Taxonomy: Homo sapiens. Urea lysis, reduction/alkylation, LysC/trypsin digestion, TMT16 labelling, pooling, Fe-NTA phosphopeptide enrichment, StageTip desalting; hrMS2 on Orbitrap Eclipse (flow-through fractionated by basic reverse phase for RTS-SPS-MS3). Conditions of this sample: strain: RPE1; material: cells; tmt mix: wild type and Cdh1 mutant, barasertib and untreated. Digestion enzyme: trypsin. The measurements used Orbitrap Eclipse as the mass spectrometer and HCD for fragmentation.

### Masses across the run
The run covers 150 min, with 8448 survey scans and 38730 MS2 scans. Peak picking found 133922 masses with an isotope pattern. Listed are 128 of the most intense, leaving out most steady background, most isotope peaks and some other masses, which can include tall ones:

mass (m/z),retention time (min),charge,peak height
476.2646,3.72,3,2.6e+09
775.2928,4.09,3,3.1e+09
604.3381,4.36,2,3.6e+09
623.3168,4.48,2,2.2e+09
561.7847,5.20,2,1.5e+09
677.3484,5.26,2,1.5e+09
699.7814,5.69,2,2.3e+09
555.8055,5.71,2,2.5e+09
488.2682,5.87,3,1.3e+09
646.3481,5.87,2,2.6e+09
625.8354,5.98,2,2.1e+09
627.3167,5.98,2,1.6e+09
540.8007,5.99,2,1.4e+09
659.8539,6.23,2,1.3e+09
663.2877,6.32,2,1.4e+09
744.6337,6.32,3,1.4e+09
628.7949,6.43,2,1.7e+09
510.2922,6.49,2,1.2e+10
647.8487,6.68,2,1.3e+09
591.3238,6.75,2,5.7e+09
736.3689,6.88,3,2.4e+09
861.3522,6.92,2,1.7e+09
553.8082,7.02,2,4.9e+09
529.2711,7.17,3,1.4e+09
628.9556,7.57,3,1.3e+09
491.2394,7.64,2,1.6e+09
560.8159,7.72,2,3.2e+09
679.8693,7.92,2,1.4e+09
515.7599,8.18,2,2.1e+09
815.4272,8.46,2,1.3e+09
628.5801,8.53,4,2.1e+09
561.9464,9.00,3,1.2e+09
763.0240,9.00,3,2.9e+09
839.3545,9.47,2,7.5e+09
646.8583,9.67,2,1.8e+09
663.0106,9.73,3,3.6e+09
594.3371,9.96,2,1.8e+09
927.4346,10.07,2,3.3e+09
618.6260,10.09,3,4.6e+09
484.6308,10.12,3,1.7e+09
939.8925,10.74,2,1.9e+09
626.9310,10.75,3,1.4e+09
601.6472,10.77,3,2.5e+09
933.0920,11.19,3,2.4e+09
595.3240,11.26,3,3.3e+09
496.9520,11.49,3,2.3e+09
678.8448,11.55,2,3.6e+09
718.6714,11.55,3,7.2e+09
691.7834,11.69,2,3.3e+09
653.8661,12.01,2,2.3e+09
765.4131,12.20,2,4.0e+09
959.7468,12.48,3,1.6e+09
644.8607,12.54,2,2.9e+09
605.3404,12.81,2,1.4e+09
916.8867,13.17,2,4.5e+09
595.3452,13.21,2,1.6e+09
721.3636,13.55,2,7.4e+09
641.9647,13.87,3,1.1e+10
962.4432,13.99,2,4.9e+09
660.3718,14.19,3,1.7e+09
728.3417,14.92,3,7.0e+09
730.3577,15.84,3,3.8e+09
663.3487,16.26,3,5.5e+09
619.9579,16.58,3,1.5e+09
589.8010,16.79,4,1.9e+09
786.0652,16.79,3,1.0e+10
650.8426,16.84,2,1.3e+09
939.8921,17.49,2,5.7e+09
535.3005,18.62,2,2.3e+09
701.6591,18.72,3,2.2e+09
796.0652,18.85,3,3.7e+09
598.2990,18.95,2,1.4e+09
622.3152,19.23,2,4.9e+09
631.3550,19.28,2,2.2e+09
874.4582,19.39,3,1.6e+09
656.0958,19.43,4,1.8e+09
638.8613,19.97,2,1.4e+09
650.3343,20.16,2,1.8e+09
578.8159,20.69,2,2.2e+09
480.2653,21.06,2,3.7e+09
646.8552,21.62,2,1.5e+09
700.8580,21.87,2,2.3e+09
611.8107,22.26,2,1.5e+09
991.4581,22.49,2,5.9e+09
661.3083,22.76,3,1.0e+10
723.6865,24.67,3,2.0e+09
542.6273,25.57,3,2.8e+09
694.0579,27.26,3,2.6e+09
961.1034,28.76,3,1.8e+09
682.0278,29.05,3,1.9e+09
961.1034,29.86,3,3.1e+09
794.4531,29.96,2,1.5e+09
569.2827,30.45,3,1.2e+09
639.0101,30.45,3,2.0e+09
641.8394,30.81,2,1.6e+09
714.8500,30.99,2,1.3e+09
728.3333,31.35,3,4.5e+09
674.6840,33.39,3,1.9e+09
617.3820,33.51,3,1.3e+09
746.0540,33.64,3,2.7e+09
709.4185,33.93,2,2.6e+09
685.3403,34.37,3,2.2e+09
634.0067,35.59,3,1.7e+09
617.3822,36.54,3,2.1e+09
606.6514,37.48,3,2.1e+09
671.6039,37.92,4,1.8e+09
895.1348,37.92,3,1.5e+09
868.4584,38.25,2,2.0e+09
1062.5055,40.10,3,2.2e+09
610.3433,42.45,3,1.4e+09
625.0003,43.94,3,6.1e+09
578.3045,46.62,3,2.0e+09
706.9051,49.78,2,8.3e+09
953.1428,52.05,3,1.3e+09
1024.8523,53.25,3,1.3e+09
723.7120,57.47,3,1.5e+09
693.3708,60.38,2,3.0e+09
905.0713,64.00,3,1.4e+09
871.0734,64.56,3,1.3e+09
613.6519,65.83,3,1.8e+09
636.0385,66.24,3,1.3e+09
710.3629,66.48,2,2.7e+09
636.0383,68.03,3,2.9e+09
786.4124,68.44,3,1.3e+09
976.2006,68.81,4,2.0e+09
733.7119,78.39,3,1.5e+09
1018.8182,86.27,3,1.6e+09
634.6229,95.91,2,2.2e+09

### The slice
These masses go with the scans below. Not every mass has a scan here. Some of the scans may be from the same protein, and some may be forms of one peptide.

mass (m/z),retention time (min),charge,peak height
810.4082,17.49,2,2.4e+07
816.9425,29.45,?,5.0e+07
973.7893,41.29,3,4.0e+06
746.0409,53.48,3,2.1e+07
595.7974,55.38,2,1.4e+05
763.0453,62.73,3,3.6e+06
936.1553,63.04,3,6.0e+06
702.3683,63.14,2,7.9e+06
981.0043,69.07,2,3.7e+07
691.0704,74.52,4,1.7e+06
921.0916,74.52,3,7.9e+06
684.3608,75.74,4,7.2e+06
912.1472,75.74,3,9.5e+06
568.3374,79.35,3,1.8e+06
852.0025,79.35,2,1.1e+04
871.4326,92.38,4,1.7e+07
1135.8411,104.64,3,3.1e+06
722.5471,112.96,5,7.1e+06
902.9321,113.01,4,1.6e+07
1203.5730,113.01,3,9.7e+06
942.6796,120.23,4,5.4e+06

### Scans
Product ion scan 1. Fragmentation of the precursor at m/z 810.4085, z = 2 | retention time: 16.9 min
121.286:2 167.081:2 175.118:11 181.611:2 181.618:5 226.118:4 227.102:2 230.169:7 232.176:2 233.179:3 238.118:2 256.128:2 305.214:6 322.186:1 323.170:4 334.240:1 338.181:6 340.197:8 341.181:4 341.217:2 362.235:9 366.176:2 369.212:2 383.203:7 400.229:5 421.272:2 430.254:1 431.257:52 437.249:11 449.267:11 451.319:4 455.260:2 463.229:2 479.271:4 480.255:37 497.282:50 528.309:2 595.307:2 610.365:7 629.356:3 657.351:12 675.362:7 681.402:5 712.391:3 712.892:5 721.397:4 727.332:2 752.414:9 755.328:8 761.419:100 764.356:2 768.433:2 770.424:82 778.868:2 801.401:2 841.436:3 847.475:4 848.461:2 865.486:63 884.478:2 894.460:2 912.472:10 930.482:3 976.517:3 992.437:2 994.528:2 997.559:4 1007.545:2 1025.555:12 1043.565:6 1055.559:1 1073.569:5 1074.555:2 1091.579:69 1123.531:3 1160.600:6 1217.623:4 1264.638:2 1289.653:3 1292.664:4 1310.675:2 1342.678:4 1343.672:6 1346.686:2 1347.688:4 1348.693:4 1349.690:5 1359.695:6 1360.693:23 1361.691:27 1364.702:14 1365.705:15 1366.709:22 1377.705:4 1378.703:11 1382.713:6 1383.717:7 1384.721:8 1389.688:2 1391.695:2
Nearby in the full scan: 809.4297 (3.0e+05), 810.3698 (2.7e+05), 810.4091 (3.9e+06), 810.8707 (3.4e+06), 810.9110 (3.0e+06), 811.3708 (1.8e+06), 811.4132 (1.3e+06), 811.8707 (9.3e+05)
What each peak is: 175.118 (y1) | 400.229 (y3) | 497.282 (y4) | 610.365 (y5) | 681.402 (y6) | 768.433 (y7) | 865.486 (y8) | 994.528 (y9) | 1091.579 (y10) | 362.235 (b1) | 755.328 (b4) | 1123.531 (b8) | 383.203 (y3-NH3) | 479.271 (y4-H2O) | 480.255 (y4-NH3) | 847.475 (y8-H2O) | 848.461 (y8-NH3) | 976.517 (y9-H2O) | 1073.569 (y10-H2O) | 1074.555 (y10-NH3) | 1160.600 (y11-H3PO4) | 431.257 (b2-H3PO4) | 528.309 (b3-H3PO4) | 657.351 (b4-H3PO4) | 841.436 (b6-H3PO4) | 912.472 (b7-H3PO4) | 992.437 (b7-H2O) | 1025.555 (b8-H3PO4) | 334.240 (a1) | 727.332 (a4) | 761.419 (precursor-H3PO4++) | 801.401 (precursor-H2O++) | 226.118 (int. PQ) | 227.102 (int. PE) | 238.118 (int. PSA-H2O) | 256.128 (int. PSA) | 323.170 (int. PPQ) | 369.212 (int. PSAL) | 595.307 (int. PEPSAL) | 305.214 (cleaved tag)
Interpretation: [+304.2071]-GS[+79.9663]PEPSALPPQR
Certainty: 99%
Competing matches: none in contention
From: Membrane-associated phosphatidylinositol transfer protein 1 (PITPNM1, O00562)

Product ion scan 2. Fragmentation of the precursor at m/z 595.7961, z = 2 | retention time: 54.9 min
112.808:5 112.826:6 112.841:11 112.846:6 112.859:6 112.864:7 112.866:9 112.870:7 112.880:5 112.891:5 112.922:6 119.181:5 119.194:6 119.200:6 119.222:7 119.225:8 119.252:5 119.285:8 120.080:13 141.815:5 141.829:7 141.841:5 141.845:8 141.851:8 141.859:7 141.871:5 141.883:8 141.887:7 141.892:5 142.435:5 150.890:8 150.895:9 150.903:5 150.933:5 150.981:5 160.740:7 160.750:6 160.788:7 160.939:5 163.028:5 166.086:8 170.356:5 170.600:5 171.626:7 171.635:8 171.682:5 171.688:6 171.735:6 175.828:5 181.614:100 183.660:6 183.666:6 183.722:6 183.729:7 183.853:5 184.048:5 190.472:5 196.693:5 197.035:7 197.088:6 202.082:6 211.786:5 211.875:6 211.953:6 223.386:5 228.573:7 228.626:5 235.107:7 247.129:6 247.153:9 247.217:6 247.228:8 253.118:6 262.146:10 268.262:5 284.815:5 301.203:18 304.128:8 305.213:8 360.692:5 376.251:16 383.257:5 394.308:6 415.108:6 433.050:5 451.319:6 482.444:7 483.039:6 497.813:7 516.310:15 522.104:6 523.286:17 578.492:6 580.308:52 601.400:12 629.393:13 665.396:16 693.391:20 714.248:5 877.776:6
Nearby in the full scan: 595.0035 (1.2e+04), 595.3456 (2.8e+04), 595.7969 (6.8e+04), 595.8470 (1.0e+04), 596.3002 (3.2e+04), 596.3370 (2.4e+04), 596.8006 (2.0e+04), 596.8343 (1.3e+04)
What each peak is: 166.086 (y1) | 253.118 (y2) | 376.251 (b1) | 523.286 (b2) | 580.308 (b3) | 693.391 (b4) | 235.107 (y2-H2O) | 516.310 (b3-CH4SO) | 629.393 (b4-CH4SO) | 665.396 (a4) | 120.080 (immonium F) | 305.213 (cleaved tag)
Interpretation: [+304.2071]-AM[+15.9949]GIMNSF
Certainty: 99%
Competing matches: none in contention
From: Histone H2B type 1-D (H2BC5, P58876) (or a close relative)

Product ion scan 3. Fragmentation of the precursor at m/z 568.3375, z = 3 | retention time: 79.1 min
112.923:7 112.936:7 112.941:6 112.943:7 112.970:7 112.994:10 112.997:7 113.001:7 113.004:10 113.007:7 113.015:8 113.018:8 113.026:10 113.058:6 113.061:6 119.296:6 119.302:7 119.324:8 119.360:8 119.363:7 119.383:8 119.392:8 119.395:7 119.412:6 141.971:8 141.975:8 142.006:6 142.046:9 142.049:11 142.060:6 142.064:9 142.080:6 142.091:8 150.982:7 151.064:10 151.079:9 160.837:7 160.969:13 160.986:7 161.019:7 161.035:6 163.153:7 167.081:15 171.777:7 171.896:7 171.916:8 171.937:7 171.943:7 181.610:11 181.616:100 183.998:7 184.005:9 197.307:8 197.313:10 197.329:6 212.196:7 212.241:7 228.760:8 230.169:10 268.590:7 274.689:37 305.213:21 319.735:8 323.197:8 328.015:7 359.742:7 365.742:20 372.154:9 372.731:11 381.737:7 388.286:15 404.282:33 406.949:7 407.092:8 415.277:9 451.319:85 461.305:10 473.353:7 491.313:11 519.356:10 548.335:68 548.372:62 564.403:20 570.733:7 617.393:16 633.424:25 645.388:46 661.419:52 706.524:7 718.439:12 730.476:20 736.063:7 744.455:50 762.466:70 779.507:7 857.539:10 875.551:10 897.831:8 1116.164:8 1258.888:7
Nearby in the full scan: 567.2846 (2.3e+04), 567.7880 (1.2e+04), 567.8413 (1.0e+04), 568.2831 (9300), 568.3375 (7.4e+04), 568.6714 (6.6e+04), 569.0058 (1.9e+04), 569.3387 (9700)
What each peak is: 451.319 (y1) | 548.372 (y2) | 274.689 (y2++) | 404.282 (b1) | 491.313 (b2) | 548.335 (b3) | 661.419 (b4) | 762.466 (b5) | 875.551 (b6) | 617.393 (y3-H3PO4) | 730.476 (y4-H3PO4) | 365.742 (y4-H3PO4++) | 744.455 (b5-H2O) | 857.539 (b6-H2O) | 633.424 (a4) | 305.213 (cleaved tag)
Interpretation: [+304.2071]-VSGITLLS[+79.9663]PK[+304.2071]
Certainty: 99%
Competing matches: none in contention
From: Cilia- and flagella-associated protein 97 (CFAP97, Q9P2B7)

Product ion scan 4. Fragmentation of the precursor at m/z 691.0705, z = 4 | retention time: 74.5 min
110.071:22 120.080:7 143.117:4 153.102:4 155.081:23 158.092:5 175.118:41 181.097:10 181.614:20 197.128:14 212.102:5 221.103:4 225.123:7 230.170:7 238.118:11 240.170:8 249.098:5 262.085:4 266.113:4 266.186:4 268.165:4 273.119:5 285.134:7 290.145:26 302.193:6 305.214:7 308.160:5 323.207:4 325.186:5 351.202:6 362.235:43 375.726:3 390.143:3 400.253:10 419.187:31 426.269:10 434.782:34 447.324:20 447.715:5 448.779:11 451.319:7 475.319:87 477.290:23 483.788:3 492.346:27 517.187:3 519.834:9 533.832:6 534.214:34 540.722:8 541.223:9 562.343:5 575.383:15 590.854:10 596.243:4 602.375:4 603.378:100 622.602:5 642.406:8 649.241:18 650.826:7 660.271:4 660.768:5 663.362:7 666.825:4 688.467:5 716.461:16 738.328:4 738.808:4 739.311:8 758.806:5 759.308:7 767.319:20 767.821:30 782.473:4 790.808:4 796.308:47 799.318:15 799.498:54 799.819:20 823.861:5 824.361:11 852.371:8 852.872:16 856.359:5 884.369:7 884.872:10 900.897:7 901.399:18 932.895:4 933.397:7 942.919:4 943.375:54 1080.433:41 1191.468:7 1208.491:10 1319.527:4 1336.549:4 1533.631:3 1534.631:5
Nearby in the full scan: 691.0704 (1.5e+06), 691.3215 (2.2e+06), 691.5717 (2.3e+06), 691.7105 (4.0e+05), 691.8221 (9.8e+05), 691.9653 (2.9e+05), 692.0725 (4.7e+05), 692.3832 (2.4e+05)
What each peak is: 175.118 (y1) | 290.145 (y2) | 419.187 (y3) | 534.214 (y4) | 649.241 (y5) | 796.308 (y6) | 943.375 (y7) | 1080.433 (y8) | 540.722 (y8++) | 1208.491 (y9) | 1336.549 (y10) | 799.318 (y13++) | 884.369 (y15++) | 932.895 (y16++) | 362.235 (b1) | 475.319 (b2) | 603.378 (b3) | 716.461 (b4) | 158.092 (y1-NH3) | 273.119 (y2-NH3) | 517.187 (y4-NH3) | 390.143 (y6-NH3++) | 1191.468 (y9-NH3) | 1319.527 (y10-NH3) | 660.271 (y10-NH3++) | 1533.631 (y13-CH4SO) | 767.319 (y13-CH4SO++) | 790.808 (y13-NH3++) | 852.371 (y15-CH4SO++) | 900.897 (y16-CH4SO++) | 799.498 (b5-H3PO4) | 447.324 (a2) | 575.383 (a3) | 688.467 (a4) | 155.081 (int. PG) | 262.085 (int. GGM[+15.9949]) | 268.165 (int. PGI) | 285.134 (int. HF) | 325.186 (int. PGIG) | 110.071 (immonium H) | 120.080 (immonium F) | 305.214 (cleaved tag) | 541.223 (y8++ 13C) | 660.768 (y10-NH3++ 13C) | 767.821 (y13-CH4SO++ 13C) | 799.819 (y13++ 13C) | 884.872 (y15++ 13C) | 933.397 (y16++ 13C) | 1534.631 (y13-CH4SO 13C)
Interpretation: [+304.2071]-GLQLT[+79.9663]PGIGGM[+15.9949]QQHFFDDEDR
Certainty: 99%
Competing matches: none in contention
From: Nucleoprotein TPR (TPR, P12270)

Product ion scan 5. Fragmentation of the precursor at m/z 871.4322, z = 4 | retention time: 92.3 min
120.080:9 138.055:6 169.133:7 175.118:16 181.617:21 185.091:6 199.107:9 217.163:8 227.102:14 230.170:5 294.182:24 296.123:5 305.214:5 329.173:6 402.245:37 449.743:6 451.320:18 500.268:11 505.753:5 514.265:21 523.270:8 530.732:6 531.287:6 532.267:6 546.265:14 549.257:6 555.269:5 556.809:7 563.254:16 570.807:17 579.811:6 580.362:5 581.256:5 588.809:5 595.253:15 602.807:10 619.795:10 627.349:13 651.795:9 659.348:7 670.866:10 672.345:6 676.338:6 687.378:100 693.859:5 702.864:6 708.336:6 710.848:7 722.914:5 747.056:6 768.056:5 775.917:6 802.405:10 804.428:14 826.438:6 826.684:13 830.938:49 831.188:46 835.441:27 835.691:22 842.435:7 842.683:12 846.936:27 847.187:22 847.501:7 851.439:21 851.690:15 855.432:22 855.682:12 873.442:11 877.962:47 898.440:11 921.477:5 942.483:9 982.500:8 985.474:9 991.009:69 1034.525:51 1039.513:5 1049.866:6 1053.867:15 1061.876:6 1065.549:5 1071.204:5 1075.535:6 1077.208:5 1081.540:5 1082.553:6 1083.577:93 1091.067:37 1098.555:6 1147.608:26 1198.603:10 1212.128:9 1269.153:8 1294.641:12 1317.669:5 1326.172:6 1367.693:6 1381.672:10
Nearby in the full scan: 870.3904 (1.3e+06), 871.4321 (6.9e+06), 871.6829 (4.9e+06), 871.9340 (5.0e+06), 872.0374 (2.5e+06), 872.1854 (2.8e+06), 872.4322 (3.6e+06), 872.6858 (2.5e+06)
What each peak is: 175.118 (y1) | 402.245 (y4) | 531.287 (y5) | 687.378 (y7) | 802.405 (y8) | 873.442 (y9) | 1083.577 (y11) | 1198.603 (y12) | 775.917 (y15++) | 804.428 (y16++) | 877.962 (y17++) | 942.483 (y18++) | 991.009 (y19++) | 1034.525 (y20++) | 1091.067 (y21++) | 1147.608 (y22++) | 1212.128 (y23++) | 1269.153 (y24++) | 1326.172 (y25++) | 530.732 (b6++) | 595.253 (b7++) | 651.795 (b8++) | 708.336 (b9++) | 514.265 (y5-NH3) | 855.432 (y9-H2O) | 982.500 (y19-NH3++) | 1082.553 (y21-NH3++) | 294.182 (b3-H3PO4++) | 546.265 (b7-H3PO4++) | 602.807 (b8-H3PO4++) | 659.348 (b9-H3PO4++) | 702.864 (b10-H3PO4++) | 846.936 (precursor-H3PO4++++) | 185.091 (int. SP) | 199.107 (int. PE-CO) | 227.102 (int. PE) | 120.080 (immonium F) | 305.214 (cleaved tag) | 847.187 (precursor-H3PO4++++ 13C)
Interpretation: [+304.2071]-RGS[+79.9663]M[+15.9949]NNELLSPEFGPVRDPLADGVEGLGR
Certainty: 99%
Competing matches: none in contention
From: Membrane-associated phosphatidylinositol transfer protein 1 (PITPNM1, O00562)

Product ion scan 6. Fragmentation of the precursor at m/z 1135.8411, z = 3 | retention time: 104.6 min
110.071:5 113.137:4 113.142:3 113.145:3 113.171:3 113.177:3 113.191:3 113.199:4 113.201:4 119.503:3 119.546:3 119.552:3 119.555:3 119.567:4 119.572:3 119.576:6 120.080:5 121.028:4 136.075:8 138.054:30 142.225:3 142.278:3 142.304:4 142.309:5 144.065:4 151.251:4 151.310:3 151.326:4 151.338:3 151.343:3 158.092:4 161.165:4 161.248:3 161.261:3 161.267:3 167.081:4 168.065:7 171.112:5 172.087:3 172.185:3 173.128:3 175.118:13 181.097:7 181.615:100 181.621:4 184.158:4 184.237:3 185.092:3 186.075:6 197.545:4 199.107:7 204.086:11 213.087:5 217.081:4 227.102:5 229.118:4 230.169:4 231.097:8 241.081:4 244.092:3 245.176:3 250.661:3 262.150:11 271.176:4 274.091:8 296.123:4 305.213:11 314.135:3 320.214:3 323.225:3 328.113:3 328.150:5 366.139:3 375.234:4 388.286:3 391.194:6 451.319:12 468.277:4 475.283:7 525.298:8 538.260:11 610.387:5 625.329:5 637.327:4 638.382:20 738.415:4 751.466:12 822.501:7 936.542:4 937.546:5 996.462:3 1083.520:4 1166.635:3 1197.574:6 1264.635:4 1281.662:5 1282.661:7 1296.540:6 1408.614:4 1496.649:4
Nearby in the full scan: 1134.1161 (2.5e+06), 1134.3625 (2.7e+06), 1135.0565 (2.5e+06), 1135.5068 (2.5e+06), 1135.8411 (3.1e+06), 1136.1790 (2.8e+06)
What each peak is: 175.118 (y1) | 262.150 (y2) | 391.194 (y3) | 538.260 (y4) | 637.327 (y5) | 996.462 (y8) | 468.277 (b1) | 525.298 (b2) | 638.382 (b3) | 751.466 (b4) | 822.501 (b5) | 936.542 (b6) | 1166.635 (b8) | 1281.662 (b9) | 158.092 (y1-NH3) | 1408.614 (y12-H3PO4) | 1264.635 (b9-NH3) | 610.387 (a3) | 296.123 (int. DPT-H2O) | 314.135 (int. DPT) | 328.150 (int. PTE) | 120.080 (immonium F) | 136.075 (immonium Y) | 305.213 (cleaved tag) | 937.546 (b6 13C) | 1282.661 (b9 13C)
Interpretation: [+304.2071]-YGLLANTEDPTEMASLDS[+79.9663]DEETVFESR selected as M+2
Certainty: 75%
Competing matches: [+304.2071]-YGLLANTEDPTEMAS[+79.9663]LDSDEETVFESR selected as M+2 (15%); [+304.2071]-YGLLANTEDPT[+79.9663]EMASLDSDEETVFESR selected as M+2 (5%)
The site of the modification is ambiguous.
From: Protein FAM174C (FAM174C, Q9BVV8)

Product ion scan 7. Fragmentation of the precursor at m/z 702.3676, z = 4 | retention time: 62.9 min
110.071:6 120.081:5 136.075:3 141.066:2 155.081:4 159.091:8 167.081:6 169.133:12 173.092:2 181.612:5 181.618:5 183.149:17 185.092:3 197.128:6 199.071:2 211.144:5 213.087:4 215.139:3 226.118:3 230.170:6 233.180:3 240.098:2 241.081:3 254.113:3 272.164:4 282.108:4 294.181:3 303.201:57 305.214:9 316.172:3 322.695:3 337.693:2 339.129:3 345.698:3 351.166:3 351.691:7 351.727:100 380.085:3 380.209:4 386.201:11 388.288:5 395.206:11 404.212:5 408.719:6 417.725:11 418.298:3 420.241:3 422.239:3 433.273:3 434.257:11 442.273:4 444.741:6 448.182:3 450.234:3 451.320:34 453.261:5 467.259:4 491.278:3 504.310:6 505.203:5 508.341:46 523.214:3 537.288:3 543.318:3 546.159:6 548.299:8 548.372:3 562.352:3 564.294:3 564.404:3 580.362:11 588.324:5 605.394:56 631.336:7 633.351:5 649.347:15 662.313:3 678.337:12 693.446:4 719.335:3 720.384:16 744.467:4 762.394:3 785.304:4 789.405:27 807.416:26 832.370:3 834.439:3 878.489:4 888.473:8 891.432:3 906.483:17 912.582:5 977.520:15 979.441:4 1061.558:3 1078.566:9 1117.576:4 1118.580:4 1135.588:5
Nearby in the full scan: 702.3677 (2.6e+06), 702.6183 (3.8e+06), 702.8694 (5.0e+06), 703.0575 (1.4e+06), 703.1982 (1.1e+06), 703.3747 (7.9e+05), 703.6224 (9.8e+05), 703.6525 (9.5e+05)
What each peak is: 451.320 (y1) | 508.341 (y2) | 605.394 (y3) | 303.201 (y3++) | 351.727 (y4++) | 912.582 (y6) | 434.257 (b1) | 491.278 (b2) | 548.299 (b3) | 649.347 (b4) | 720.384 (b5) | 807.416 (b6) | 906.483 (b7) | 977.520 (b8) | 1078.566 (b9) | 1135.588 (b10) | 631.336 (b4-H2O) | 789.405 (b6-H2O) | 888.473 (b7-H2O) | 1117.576 (b10-H2O) | 878.489 (a7) | 155.081 (int. GP) | 167.081 (int. PS-H2O) | 169.133 (int. PV-CO) | 173.092 (int. TA) | 183.149 (int. PL-CO) | 185.092 (int. PS) | 197.128 (int. PV) | 211.144 (int. PL) | 213.087 (int. PD) | 294.181 (int. PVP) | 380.085 (int. PDS[+79.9663]) | 305.214 (cleaved tag) | 1118.580 (b10-H2O 13C)
Interpretation: [+304.2071]-EGGTASVATGPDS[+79.9663]PSPVPLPPGK[+304.2071]
Certainty: 50%
Competing matches: [+304.2071]-EGGTASVATGPDSPS[+79.9663]PVPLPPGK[+304.2071] (45%)
The site of the modification is ambiguous.
From: Sterile alpha motif domain-containing protein 1 (SAMD1, Q6SPF0)

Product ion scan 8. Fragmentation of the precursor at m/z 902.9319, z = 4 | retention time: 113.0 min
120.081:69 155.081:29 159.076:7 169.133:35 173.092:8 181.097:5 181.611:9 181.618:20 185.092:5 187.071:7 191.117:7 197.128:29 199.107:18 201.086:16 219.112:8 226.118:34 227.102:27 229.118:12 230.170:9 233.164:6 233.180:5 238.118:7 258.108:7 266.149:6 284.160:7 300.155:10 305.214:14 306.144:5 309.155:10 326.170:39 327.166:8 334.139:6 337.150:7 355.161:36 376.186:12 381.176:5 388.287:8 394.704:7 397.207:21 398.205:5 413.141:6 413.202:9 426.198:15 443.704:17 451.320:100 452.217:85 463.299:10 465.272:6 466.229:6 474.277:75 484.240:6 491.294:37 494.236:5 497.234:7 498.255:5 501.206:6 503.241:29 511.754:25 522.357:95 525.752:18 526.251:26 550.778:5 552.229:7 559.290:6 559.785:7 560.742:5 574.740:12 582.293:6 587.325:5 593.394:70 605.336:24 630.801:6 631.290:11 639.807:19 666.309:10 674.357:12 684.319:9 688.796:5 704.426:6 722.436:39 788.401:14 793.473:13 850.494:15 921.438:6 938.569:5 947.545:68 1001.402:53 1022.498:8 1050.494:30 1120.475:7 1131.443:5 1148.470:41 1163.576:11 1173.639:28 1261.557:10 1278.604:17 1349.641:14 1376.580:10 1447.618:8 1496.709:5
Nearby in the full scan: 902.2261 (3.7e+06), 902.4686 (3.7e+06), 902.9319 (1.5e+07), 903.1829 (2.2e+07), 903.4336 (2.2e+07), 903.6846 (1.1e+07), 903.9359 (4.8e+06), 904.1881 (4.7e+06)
What each peak is: 451.320 (y1) | 522.357 (y2) | 593.394 (y3) | 722.436 (y4) | 793.473 (y5) | 850.494 (y6) | 947.545 (y7) | 474.277 (y7++) | 1173.639 (y9) | 587.325 (y9++) | 491.294 (b1) | 605.336 (b2) | 1001.402 (b5) | 1148.470 (b6) | 1261.557 (b7) | 1376.580 (b8) | 1447.618 (b9) | 704.426 (y4-H2O) | 465.272 (y7-H2O++) | 674.357 (b3-H3PO4) | 788.401 (b4-H3PO4) | 1050.494 (b6-H3PO4) | 1131.443 (b6-NH3) | 1163.576 (b7-H3PO4) | 1278.604 (b8-H3PO4) | 1349.641 (b9-H3PO4) | 1496.709 (b10-H3PO4) | 463.299 (a1) | 1120.475 (a6) | 155.081 (int. PG) | 159.076 (int. AS) | 169.133 (int. PV-CO) | 173.092 (int. EA-CO) | 181.097 (int. TP-H2O) | 185.092 (int. SP) | 187.071 (int. DA) | 191.117 (int. AF-CO) | 197.128 (int. PV) | 199.107 (int. TP) | 201.086 (int. EA) | 219.112 (int. AF) | 226.118 (int. PGA) | 227.102 (int. PE) | 229.118 (int. ID) | 258.108 (int. AEG) | 266.149 (int. SPV-H2O) | 284.160 (int. SPV) | 300.155 (int. IDA) | 306.144 (int. FAS) | 326.170 (int. PVE) | 334.139 (int. DAF) | 355.161 (int. EPGA) | 376.186 (int. DFI) | 381.176 (int. PEPG) | 397.207 (int. PVEA) | 413.202 (int. SPVE) | 426.198 (int. PGAEA) | 452.217 (int. PEPGA) | 497.234 (int. PGAEAA) | 526.251 (int. PVEAE) | 120.081 (immonium F) | 305.214 (cleaved tag)
Interpretation: [+304.2071]-WNS[+79.9663]NDFIDAFASPVEAEGTPEPGAEAAK[+304.2071]
Certainty: 99%
Competing matches: none in contention
From: Membrane-associated phosphatidylinositol transfer protein 1 (PITPNM1, O00562)

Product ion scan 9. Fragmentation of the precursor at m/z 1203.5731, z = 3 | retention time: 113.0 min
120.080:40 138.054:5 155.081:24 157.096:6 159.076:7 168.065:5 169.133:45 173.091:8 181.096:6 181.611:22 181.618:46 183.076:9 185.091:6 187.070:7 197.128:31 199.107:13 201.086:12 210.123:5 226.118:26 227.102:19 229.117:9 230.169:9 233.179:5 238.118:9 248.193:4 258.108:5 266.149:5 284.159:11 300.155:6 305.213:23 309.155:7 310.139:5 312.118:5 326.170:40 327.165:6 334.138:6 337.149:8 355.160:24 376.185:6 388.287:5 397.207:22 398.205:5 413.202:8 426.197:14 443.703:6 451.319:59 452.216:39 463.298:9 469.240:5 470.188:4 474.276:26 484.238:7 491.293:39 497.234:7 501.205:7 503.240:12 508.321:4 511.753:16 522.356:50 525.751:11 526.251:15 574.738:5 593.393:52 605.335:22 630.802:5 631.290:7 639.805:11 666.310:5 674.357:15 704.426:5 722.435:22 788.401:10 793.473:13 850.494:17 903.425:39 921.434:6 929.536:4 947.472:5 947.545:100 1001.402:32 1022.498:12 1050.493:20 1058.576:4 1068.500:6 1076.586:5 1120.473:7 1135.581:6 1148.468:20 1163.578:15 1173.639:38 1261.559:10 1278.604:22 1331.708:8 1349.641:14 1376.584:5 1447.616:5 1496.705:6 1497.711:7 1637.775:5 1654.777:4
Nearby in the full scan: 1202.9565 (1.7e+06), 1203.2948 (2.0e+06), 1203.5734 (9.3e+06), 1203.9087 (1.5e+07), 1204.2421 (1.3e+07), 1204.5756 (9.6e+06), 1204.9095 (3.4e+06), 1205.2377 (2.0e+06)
The same neutral mass as scan 8, in a different charge state and at about the same time. Recurring here: scan 8's y2, y3, y4, y5, y6, y7, y7++ and y9.
What each peak is: 451.319 (y1) | 522.356 (y2) | 593.393 (y3) | 722.435 (y4) | 793.473 (y5) | 850.494 (y6) | 947.545 (y7) | 474.276 (y7++) | 1076.586 (y8) | 1173.639 (y9) | 1331.708 (y11) | 491.293 (b1) | 605.335 (b2) | 1001.402 (b5) | 1148.468 (b6) | 1261.559 (b7) | 1376.584 (b8) | 1447.616 (b9) | 704.426 (y4-H2O) | 929.536 (y7-H2O) | 1058.576 (y8-H2O) | 674.357 (b3-H3PO4) | 788.401 (b4-H3PO4) | 903.425 (b5-H3PO4) | 1050.493 (b6-H3PO4) | 1163.578 (b7-H3PO4) | 1278.604 (b8-H3PO4) | 1349.641 (b9-H3PO4) | 1496.705 (b10-H3PO4) | 1654.777 (b12-H3PO4) | 463.298 (a1) | 1120.473 (a6) | 155.081 (int. PG) | 157.096 (int. SP-CO) | 159.076 (int. AS) | 169.133 (int. PV-CO) | 173.091 (int. EA-CO) | 181.096 (int. TP-H2O) | 183.076 (int. EA-H2O) | 185.091 (int. SP) | 187.070 (int. DA) | 197.128 (int. PV) | 199.107 (int. TP) | 201.086 (int. EA) | 226.118 (int. PGA) | 227.102 (int. PE) | 229.117 (int. ID) | 258.108 (int. AEG) | 266.149 (int. SPV-H2O) | 284.159 (int. SPV) | 300.155 (int. IDA) | 326.170 (int. PVE) | 334.138 (int. DAF) | 355.160 (int. EPGA) | 376.185 (int. DFI) | 397.207 (int. PVEA) | 413.202 (int. SPVE) | 426.197 (int. PGAEA) | 452.216 (int. PEPGA) | 497.234 (int. PGAEAA) | 526.251 (int. PVEAE) | 120.080 (immonium F) | 305.213 (cleaved tag) | 1497.711 (b10-H3PO4 13C)
Interpretation: [+304.2071]-WNS[+79.9663]NDFIDAFASPVEAEGTPEPGAEAAK[+304.2071]
Certainty: 99%
Competing matches: none in contention
From: Membrane-associated phosphatidylinositol transfer protein 1 (PITPNM1, O00562)

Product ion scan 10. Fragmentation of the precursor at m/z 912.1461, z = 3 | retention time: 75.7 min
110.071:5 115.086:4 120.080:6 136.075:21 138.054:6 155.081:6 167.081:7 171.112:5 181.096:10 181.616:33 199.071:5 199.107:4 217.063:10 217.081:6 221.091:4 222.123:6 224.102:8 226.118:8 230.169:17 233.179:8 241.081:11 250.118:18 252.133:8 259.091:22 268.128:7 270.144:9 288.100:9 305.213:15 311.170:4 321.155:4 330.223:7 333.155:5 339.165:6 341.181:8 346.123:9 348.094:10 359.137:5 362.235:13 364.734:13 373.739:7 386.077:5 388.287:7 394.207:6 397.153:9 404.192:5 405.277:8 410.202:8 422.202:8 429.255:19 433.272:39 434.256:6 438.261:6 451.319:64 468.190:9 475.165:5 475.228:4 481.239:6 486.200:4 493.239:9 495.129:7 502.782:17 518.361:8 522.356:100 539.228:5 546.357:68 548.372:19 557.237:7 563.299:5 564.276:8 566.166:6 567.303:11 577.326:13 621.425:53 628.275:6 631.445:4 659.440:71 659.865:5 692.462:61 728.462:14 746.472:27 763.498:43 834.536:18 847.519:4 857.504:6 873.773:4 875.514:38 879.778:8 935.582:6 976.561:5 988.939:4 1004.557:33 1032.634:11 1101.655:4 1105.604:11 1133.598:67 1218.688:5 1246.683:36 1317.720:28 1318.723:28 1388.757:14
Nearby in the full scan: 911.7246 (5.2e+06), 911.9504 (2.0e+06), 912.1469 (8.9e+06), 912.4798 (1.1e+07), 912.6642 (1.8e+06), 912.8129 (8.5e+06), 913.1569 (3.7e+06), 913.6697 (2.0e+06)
What each peak is: 451.319 (y1) | 522.356 (y2) | 621.425 (y3) | 692.462 (y4) | 763.498 (y5) | 834.536 (y6) | 935.582 (y7) | 1032.634 (y8) | 362.235 (b1) | 433.272 (b2) | 546.357 (b3) | 659.440 (b4) | 746.472 (b5) | 875.514 (b6) | 1004.557 (b7) | 1133.598 (b8) | 1246.683 (b9) | 1317.720 (b10) | 1388.757 (b11) | 373.739 (y5-NH3++) | 1101.655 (y9-H3PO4) | 728.462 (b5-H2O) | 857.504 (b6-H2O) | 405.277 (a2) | 518.361 (a3) | 631.445 (a4) | 847.519 (a6) | 976.561 (a7) | 1105.604 (a8) | 1218.688 (a9) | 171.112 (int. AV) | 181.096 (int. PT-H2O) | 199.071 (int. SE-H2O) | 199.107 (int. PT) | 217.081 (int. SE) | 241.081 (int. EE-H2O) | 252.133 (int. PTA-H2O) | 259.091 (int. EE) | 270.144 (int. PTA) | 341.181 (int. PTAA) | 346.123 (int. SEE) | 386.077 (int. AM[+15.9949]S[+79.9663]) | 475.165 (int. SEEE) | 305.213 (cleaved tag) | 1318.723 (b10 13C)
Interpretation: [+304.2071]-GAILSEEELAAM[+15.9949]S[+79.9663]PTAAAVAK[+304.2071]
Certainty: 99%
Competing matches: none in contention
From: Nucleoprotein TPR (TPR, P12270)

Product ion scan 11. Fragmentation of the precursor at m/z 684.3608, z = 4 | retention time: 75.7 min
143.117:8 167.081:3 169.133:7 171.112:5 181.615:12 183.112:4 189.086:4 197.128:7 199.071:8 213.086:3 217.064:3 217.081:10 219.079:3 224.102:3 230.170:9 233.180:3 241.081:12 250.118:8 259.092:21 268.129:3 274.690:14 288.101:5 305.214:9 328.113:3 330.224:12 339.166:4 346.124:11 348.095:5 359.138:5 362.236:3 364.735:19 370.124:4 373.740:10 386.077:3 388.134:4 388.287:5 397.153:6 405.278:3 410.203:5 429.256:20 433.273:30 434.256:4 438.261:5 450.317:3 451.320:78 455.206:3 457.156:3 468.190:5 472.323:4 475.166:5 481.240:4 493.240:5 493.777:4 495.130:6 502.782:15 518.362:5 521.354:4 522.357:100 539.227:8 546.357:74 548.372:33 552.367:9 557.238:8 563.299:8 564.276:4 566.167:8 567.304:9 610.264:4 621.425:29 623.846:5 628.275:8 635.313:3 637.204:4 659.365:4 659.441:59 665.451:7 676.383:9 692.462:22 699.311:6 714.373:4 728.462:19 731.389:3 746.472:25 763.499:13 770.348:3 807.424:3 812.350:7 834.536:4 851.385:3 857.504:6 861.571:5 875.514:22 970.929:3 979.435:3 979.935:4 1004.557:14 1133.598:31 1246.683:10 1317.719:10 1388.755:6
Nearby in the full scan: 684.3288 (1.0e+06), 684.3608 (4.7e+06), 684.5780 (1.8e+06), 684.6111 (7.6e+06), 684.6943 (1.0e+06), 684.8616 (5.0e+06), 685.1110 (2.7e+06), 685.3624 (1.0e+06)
The same neutral mass as scan 10, in a different charge state and at about the same time. The peaks in common include that scan's b10, b11, y1, y2, y3, y4, y5 and y6.
What each peak is: 451.320 (y1) | 522.357 (y2) | 621.425 (y3) | 692.462 (y4) | 763.499 (y5) | 834.536 (y6) | 362.236 (b1) | 433.273 (b2) | 546.357 (b3) | 659.441 (b4) | 746.472 (b5) | 875.514 (b6) | 1004.557 (b7) | 1133.598 (b8) | 1246.683 (b9) | 1317.719 (b10) | 1388.755 (b11) | 373.740 (y5-NH3++) | 728.462 (b5-H2O) | 857.504 (b6-H2O) | 405.278 (a2) | 518.362 (a3) | 143.117 (int. AV-CO) | 171.112 (int. AV) | 189.086 (int. SE-CO) | 199.071 (int. SE-H2O) | 217.081 (int. SE) | 219.079 (int. AM[+15.9949]) | 241.081 (int. EE-H2O) | 259.092 (int. EE) | 328.113 (int. SEE-H2O) | 346.124 (int. SEE) | 370.124 (int. EEE-H2O) | 386.077 (int. AM[+15.9949]S[+79.9663]) | 388.134 (int. EEE) | 475.166 (int. SEEE) | 305.214 (cleaved tag)
Interpretation: [+304.2071]-GAILSEEELAAM[+15.9949]S[+79.9663]PTAAAVAK[+304.2071]
Certainty: 95%
Competing matches: [+304.2071]-GAILSEEELAAM[+15.9949]SPT[+79.9663]AAAVAK[+304.2071] (5%)
The site of the modification is ambiguous.
From: Nucleoprotein TPR (TPR, P12270)

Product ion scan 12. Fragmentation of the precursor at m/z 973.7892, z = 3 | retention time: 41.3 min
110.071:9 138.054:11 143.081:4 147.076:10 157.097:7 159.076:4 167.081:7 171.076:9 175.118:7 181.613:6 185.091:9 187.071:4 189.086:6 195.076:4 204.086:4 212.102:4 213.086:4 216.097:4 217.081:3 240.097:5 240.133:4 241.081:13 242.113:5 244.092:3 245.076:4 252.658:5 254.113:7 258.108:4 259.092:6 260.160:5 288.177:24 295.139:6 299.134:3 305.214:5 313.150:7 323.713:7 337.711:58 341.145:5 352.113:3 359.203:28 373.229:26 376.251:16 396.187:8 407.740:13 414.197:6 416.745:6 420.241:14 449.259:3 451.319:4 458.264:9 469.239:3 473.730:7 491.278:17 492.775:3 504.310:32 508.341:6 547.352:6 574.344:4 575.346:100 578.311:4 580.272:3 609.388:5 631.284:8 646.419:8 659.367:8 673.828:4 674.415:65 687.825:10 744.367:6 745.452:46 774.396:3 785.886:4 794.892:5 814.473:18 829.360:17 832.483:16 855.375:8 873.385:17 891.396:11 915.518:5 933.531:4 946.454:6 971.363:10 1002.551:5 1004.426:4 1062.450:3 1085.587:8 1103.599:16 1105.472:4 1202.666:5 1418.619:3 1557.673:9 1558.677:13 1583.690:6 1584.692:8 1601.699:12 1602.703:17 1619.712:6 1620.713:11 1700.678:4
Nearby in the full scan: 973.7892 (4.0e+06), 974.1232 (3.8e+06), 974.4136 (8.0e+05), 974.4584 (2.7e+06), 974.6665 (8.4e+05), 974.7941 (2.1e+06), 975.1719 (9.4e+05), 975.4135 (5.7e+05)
What each peak is: 175.118 (y1) | 359.203 (y3) | 971.363 (y8) | 376.251 (b1) | 504.310 (b2) | 575.346 (b3) | 674.415 (b4) | 745.452 (b5) | 832.483 (b6) | 933.531 (b7) | 873.385 (y8-H3PO4) | 1004.426 (y9-H3PO4) | 1105.472 (y10-H3PO4) | 1601.699 (y15-H3PO4) | 814.473 (b6-H2O) | 915.518 (b7-H2O) | 1002.551 (b8-H2O) | 1103.599 (b9-H2O) | 1202.666 (b10-H2O) | 547.352 (a3) | 646.419 (a4) | 157.097 (int. PS-CO) | 159.076 (int. AS) | 167.081 (int. PS-H2O) | 171.076 (int. ST-H2O) | 185.091 (int. PS) | 189.086 (int. ST) | 216.097 (int. SQ) | 295.139 (int. PSQ-H2O) | 313.150 (int. PSQ) | 414.197 (int. PSQT) | 305.214 (cleaved tag) | 1602.703 (y15-H3PO4 13C)
Interpretation: [+304.2071]-AQAVASTSTVPSPSQTMPSC[+57.0215]TS[+79.9663]PSR
Certainty: 75%
Competing matches: [+304.2071]-AQAVASTSTVPSPSQTMPS[+79.9663]C[+57.0215]TSPSR (10%); [+304.2071]-AQAVASTSTVPSPSQTMPSC[+57.0215]T[+79.9663]SPSR (5%)
The site of the modification is ambiguous.
From: AN1-type zinc finger protein 2B (ZFAND2B, Q8WV99)

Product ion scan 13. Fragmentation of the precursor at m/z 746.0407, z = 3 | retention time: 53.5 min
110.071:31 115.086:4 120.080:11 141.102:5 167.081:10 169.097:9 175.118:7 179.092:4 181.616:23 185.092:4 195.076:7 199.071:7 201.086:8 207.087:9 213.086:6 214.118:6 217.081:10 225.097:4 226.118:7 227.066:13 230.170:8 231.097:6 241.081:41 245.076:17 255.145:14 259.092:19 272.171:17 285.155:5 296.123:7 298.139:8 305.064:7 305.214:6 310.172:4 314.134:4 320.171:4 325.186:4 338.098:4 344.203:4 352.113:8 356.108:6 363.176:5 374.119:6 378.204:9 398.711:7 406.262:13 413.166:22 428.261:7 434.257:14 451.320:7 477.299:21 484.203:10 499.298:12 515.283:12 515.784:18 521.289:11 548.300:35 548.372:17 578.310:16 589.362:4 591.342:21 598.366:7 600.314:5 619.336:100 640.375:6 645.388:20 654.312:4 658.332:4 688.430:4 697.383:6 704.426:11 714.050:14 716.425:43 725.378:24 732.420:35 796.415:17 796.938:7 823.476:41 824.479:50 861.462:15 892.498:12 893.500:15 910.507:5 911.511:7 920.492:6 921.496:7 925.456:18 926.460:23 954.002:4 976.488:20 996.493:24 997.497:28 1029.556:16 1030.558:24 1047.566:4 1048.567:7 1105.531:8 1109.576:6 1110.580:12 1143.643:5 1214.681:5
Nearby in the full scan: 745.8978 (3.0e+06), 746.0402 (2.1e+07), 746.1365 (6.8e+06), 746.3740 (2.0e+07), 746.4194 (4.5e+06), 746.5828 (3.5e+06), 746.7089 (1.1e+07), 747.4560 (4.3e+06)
What each peak is: 175.118 (y1) | 272.171 (y2) | 428.261 (y4) | 499.298 (y5) | 598.366 (y6) | 823.476 (y8) | 406.262 (b1) | 521.289 (b2) | 578.310 (b3) | 725.378 (b4) | 796.415 (b5) | 925.456 (b6) | 996.493 (b7) | 1109.576 (b8) | 255.145 (y2-NH3) | 892.498 (y9-H3PO4) | 1029.556 (y10-H3PO4) | 515.283 (y10-H3PO4++) | 658.332 (b10-H3PO4++) | 697.383 (a4) | 325.186 (int. PQV) | 110.071 (immonium H) | 120.080 (immonium F) | 305.214 (cleaved tag) | 997.497 (b7 13C)
Interpretation: [+304.2071]-TDGFAEAIHS[+79.9663]PQVAGVPR
Certainty: 99%
Competing matches: none in contention
From: Nucleoprotein TPR (TPR, P12270)

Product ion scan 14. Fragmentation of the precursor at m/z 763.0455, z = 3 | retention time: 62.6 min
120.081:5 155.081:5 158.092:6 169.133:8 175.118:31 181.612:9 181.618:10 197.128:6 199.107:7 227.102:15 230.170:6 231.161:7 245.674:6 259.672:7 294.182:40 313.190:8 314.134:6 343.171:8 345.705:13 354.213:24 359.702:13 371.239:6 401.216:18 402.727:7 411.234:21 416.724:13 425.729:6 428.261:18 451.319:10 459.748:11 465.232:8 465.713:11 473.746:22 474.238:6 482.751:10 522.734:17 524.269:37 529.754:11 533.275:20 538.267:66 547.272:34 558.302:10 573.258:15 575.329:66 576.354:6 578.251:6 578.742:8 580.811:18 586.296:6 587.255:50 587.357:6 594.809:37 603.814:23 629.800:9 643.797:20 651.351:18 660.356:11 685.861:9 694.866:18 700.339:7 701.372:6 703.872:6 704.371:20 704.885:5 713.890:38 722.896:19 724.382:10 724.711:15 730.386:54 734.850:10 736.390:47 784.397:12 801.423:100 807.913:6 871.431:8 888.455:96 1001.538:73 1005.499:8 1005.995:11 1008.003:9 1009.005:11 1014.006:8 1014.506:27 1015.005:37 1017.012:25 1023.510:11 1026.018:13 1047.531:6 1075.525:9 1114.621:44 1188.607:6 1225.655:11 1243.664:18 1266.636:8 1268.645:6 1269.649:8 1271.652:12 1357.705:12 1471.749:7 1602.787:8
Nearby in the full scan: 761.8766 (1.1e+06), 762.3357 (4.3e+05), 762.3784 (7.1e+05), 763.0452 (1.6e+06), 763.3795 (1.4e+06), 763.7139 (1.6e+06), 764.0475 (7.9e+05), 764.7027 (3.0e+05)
What each peak is: 175.118 (y1) | 371.239 (y3) | 428.261 (y4) | 575.329 (y5) | 704.371 (y6) | 801.423 (y7) | 401.216 (y7++) | 888.455 (y8) | 1001.538 (y9) | 1114.621 (y10) | 1243.664 (y11) | 1357.705 (y12) | 1471.749 (y13) | 1602.787 (y14) | 231.161 (b1++) | 259.672 (b2++) | 343.171 (b3++) | 465.713 (b5++) | 522.734 (b6++) | 587.255 (b7++) | 643.797 (b8++) | 700.339 (b9++) | 158.092 (y1-NH3) | 354.213 (y3-NH3) | 411.234 (y4-NH3) | 558.302 (y5-NH3) | 784.397 (y7-NH3) | 871.431 (y8-NH3) | 1225.655 (y11-H2O) | 587.357 (b3-H3PO4) | 294.182 (b3-H3PO4++) | 359.702 (b4-H3PO4++) | 416.724 (b5-H3PO4++) | 473.746 (b6-H3PO4++) | 1075.525 (b7-H3PO4) | 538.267 (b7-H3PO4++) | 578.251 (b7-H2O++) | 578.742 (b7-NH3++) | 1188.607 (b8-H3PO4) | 594.809 (b8-H3PO4++) | 651.351 (b9-H3PO4++) | 694.866 (b10-H3PO4++) | 734.850 (b10-H2O++) | 807.913 (b12-H3PO4++) | 730.386 (precursor-H3PO4+++) | 155.081 (int. GP) | 169.133 (int. PV-CO) | 197.128 (int. PV) | 199.107 (int. PE-CO) | 227.102 (int. PE) | 314.134 (int. SPE) | 120.081 (immonium F)
Interpretation: [+304.2071]-RGS[+79.9663]MNNELLSPEFGPVR
Certainty: 99%
Competing matches: none in contention
From: Membrane-associated phosphatidylinositol transfer protein 1 (PITPNM1, O00562)

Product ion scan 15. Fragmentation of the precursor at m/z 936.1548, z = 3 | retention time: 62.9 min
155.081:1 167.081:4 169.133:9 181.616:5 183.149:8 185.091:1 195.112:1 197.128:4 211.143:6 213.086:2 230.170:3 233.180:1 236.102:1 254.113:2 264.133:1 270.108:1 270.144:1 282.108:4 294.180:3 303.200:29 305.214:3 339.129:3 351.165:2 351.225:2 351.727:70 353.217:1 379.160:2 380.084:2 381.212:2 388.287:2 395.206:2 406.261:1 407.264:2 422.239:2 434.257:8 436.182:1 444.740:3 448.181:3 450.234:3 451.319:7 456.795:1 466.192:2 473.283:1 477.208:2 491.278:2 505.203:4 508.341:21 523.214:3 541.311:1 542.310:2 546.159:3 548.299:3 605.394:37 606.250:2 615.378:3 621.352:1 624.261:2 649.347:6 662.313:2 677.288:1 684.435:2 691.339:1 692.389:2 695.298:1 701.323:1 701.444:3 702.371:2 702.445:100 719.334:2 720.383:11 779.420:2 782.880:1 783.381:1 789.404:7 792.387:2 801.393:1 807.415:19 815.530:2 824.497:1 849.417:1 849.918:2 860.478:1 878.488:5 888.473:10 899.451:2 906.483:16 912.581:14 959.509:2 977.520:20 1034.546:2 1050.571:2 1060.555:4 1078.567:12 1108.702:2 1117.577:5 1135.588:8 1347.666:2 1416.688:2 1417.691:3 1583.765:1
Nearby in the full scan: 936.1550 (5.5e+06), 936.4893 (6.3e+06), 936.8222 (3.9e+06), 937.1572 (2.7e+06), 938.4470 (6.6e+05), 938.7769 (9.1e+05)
What each peak is: 451.319 (y1) | 508.341 (y2) | 605.394 (y3) | 303.200 (y3++) | 702.445 (y4) | 351.727 (y4++) | 815.530 (y5) | 912.581 (y6) | 456.795 (y6++) | 1108.702 (y8) | 434.257 (b1) | 491.278 (b2) | 548.299 (b3) | 649.347 (b4) | 720.383 (b5) | 807.415 (b6) | 906.483 (b7) | 977.520 (b8) | 1078.567 (b9) | 1135.588 (b10) | 1347.666 (b12) | 684.435 (y4-H2O) | 702.371 (b5-H2O) | 789.404 (b6-H2O) | 888.473 (b7-H2O) | 959.509 (b8-H2O) | 1060.555 (b9-H2O) | 1117.577 (b10-H2O) | 1416.688 (b13-H3PO4) | 406.261 (a1) | 621.352 (a4) | 692.389 (a5) | 779.420 (a6) | 878.488 (a7) | 1050.571 (a9) | 155.081 (int. GP) | 167.081 (int. PS-H2O) | 169.133 (int. PV-CO) | 183.149 (int. PL-CO) | 185.091 (int. PS) | 195.112 (int. PP) | 197.128 (int. PV) | 211.143 (int. PL) | 213.086 (int. PD) | 270.108 (int. GPD) | 294.180 (int. PVP) | 380.084 (int. PDS[+79.9663]) | 381.212 (int. PSPV) | 407.264 (int. PVPL) | 305.214 (cleaved tag) | 1417.691 (b13-H3PO4 13C)
Interpretation: [+304.2071]-EGGTASVATGPDS[+79.9663]PSPVPLPPGK[+304.2071]
Certainty: 50%
Competing matches: [+304.2071]-EGGTASVATGPDSPS[+79.9663]PVPLPPGK[+304.2071] (45%)
The site of the modification is ambiguous.
From: Sterile alpha motif domain-containing protein 1 (SAMD1, Q6SPF0)

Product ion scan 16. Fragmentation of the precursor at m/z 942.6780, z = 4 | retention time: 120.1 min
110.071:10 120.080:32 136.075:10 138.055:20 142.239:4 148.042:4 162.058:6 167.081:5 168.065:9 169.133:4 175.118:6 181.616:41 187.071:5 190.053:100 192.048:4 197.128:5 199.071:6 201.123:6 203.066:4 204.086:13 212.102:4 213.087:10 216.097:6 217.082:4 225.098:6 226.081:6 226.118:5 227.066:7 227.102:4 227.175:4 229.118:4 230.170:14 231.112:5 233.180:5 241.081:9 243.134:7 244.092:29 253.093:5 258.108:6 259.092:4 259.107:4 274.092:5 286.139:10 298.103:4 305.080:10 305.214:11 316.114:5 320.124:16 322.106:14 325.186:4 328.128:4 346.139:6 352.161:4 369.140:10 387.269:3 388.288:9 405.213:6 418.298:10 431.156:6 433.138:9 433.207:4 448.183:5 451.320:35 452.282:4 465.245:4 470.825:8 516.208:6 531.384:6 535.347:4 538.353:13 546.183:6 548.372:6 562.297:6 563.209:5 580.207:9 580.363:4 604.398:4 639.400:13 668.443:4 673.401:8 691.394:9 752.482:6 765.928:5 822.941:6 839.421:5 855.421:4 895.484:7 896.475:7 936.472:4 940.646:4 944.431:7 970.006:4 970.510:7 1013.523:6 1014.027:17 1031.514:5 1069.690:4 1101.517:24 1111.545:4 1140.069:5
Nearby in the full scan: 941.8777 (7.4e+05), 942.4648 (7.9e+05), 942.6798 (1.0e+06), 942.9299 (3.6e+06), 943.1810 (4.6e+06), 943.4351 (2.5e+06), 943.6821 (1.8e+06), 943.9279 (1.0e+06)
What each peak is: 451.320 (y1) | 940.646 (y3) | 470.825 (y3++) | 1069.690 (y4) | 535.347 (y4++) | 673.401 (y6++) | 190.053 (b1) | 305.080 (b2) | 433.138 (b3) | 580.207 (b4) | 822.941 (y9-H3PO4++) | 896.475 (y10-H3PO4++) | 970.006 (y11-H3PO4++) | 1013.523 (y12-H3PO4++) | 241.081 (b2-CH4SO) | 369.140 (b3-CH4SO) | 516.208 (b4-CH4SO) | 162.058 (a1) | 286.139 (int. GDI) | 298.103 (int. EGE-H2O) | 316.114 (int. EGE) | 320.124 (int. FGD) | 352.161 (int. VDH) | 433.207 (int. FGDI) | 448.183 (int. DQFG) | 110.071 (immonium H) | 120.080 (immonium F) | 305.214 (cleaved tag) | 970.510 (y11-H3PO4++ 13C)
Interpretation: [+42.0106]-M[+15.9949]DQFGDILEGEVDHSFFDS[+79.9663]DFEEGK[+304.2071]K[+304.2071]
Certainty: 90%
Competing matches: none in contention
From: Cilia- and flagella-associated protein 97 (CFAP97, Q9P2B7)

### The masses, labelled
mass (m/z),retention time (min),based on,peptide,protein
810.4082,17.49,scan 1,[+304.2071]-GS[+79.9663]PEPSALPPQR,PITPNM1
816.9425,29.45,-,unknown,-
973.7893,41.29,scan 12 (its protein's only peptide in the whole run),[+304.2071]-AQAVASTSTVPSPSQTMPSC[+57.0215]TS[+79.9663]PSR (site uncertain),ZFAND2B (rests on one peptide)
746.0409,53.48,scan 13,[+304.2071]-TDGFAEAIHS[+79.9663]PQVAGVPR,TPR
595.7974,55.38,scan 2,[+304.2071]-AM[+15.9949]GIMNSF,H2BC5 (or a close relative)
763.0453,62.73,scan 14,[+304.2071]-RGS[+79.9663]MNNELLSPEFGPVR,PITPNM1
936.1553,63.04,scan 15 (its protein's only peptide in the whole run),[+304.2071]-EGGTASVATGPDS[+79.9663]PSPVPLPPGK[+304.2071] (site uncertain),SAMD1 (rests on one peptide)
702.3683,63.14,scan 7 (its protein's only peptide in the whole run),[+304.2071]-EGGTASVATGPDS[+79.9663]PSPVPLPPGK[+304.2071] (site uncertain),SAMD1 (rests on one peptide)
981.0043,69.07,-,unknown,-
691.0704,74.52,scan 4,[+304.2071]-GLQLT[+79.9663]PGIGGM[+15.9949]QQHFFDDEDR,TPR
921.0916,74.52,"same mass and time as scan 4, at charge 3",[+304.2071]-GLQLT[+79.9663]PGIGGM[+15.9949]QQHFFDDEDR,TPR
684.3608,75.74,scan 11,[+304.2071]-GAILSEEELAAM[+15.9949]S[+79.9663]PTAAAVAK[+304.2071] (site uncertain),TPR
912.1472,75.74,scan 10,[+304.2071]-GAILSEEELAAM[+15.9949]S[+79.9663]PTAAAVAK[+304.2071],TPR
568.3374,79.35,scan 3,[+304.2071]-VSGITLLS[+79.9663]PK[+304.2071],CFAP97
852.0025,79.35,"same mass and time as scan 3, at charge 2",[+304.2071]-VSGITLLS[+79.9663]PK[+304.2071],CFAP97
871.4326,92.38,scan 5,[+304.2071]-RGS[+79.9663]M[+15.9949]NNELLSPEFGPVRDPLADGVEGLGR,PITPNM1
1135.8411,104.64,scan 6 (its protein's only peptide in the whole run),[+304.2071]-YGLLANTEDPTEMASLDS[+79.9663]DEETVFESR selected as M+2 (site uncertain),FAM174C (rests on one peptide)
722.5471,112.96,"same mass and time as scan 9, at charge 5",[+304.2071]-WNS[+79.9663]NDFIDAFASPVEAEGTPEPGAEAAK[+304.2071],PITPNM1
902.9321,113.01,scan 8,[+304.2071]-WNS[+79.9663]NDFIDAFASPVEAEGTPEPGAEAAK[+304.2071],PITPNM1
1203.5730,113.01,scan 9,[+304.2071]-WNS[+79.9663]NDFIDAFASPVEAEGTPEPGAEAAK[+304.2071],PITPNM1
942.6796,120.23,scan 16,[+42.0106]-M[+15.9949]DQFGDILEGEVDHSFFDS[+79.9663]DFEEGK[+304.2071]K[+304.2071],CFAP97

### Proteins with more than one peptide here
- Scans 1, 5, 8, 9 and 14: 4 peptides of Membrane-associated phosphatidylinositol transfer protein 1 (PITPNM1, O00562). These scans cover residues 371-398 and 591-631 of its 1244 residues.
- Scans 3 and 16: 2 peptides of Cilia- and flagella-associated protein 97 (CFAP97, Q9P2B7). These scans cover residues 1-26 and 211-220 of its 532 residues.
- Scans 4, 10, 11 and 13: 3 peptides of Nucleoprotein TPR (TPR, P12270). These scans cover residues 367-387, 2112-2132 and 2146-2163 of its 2363 residues.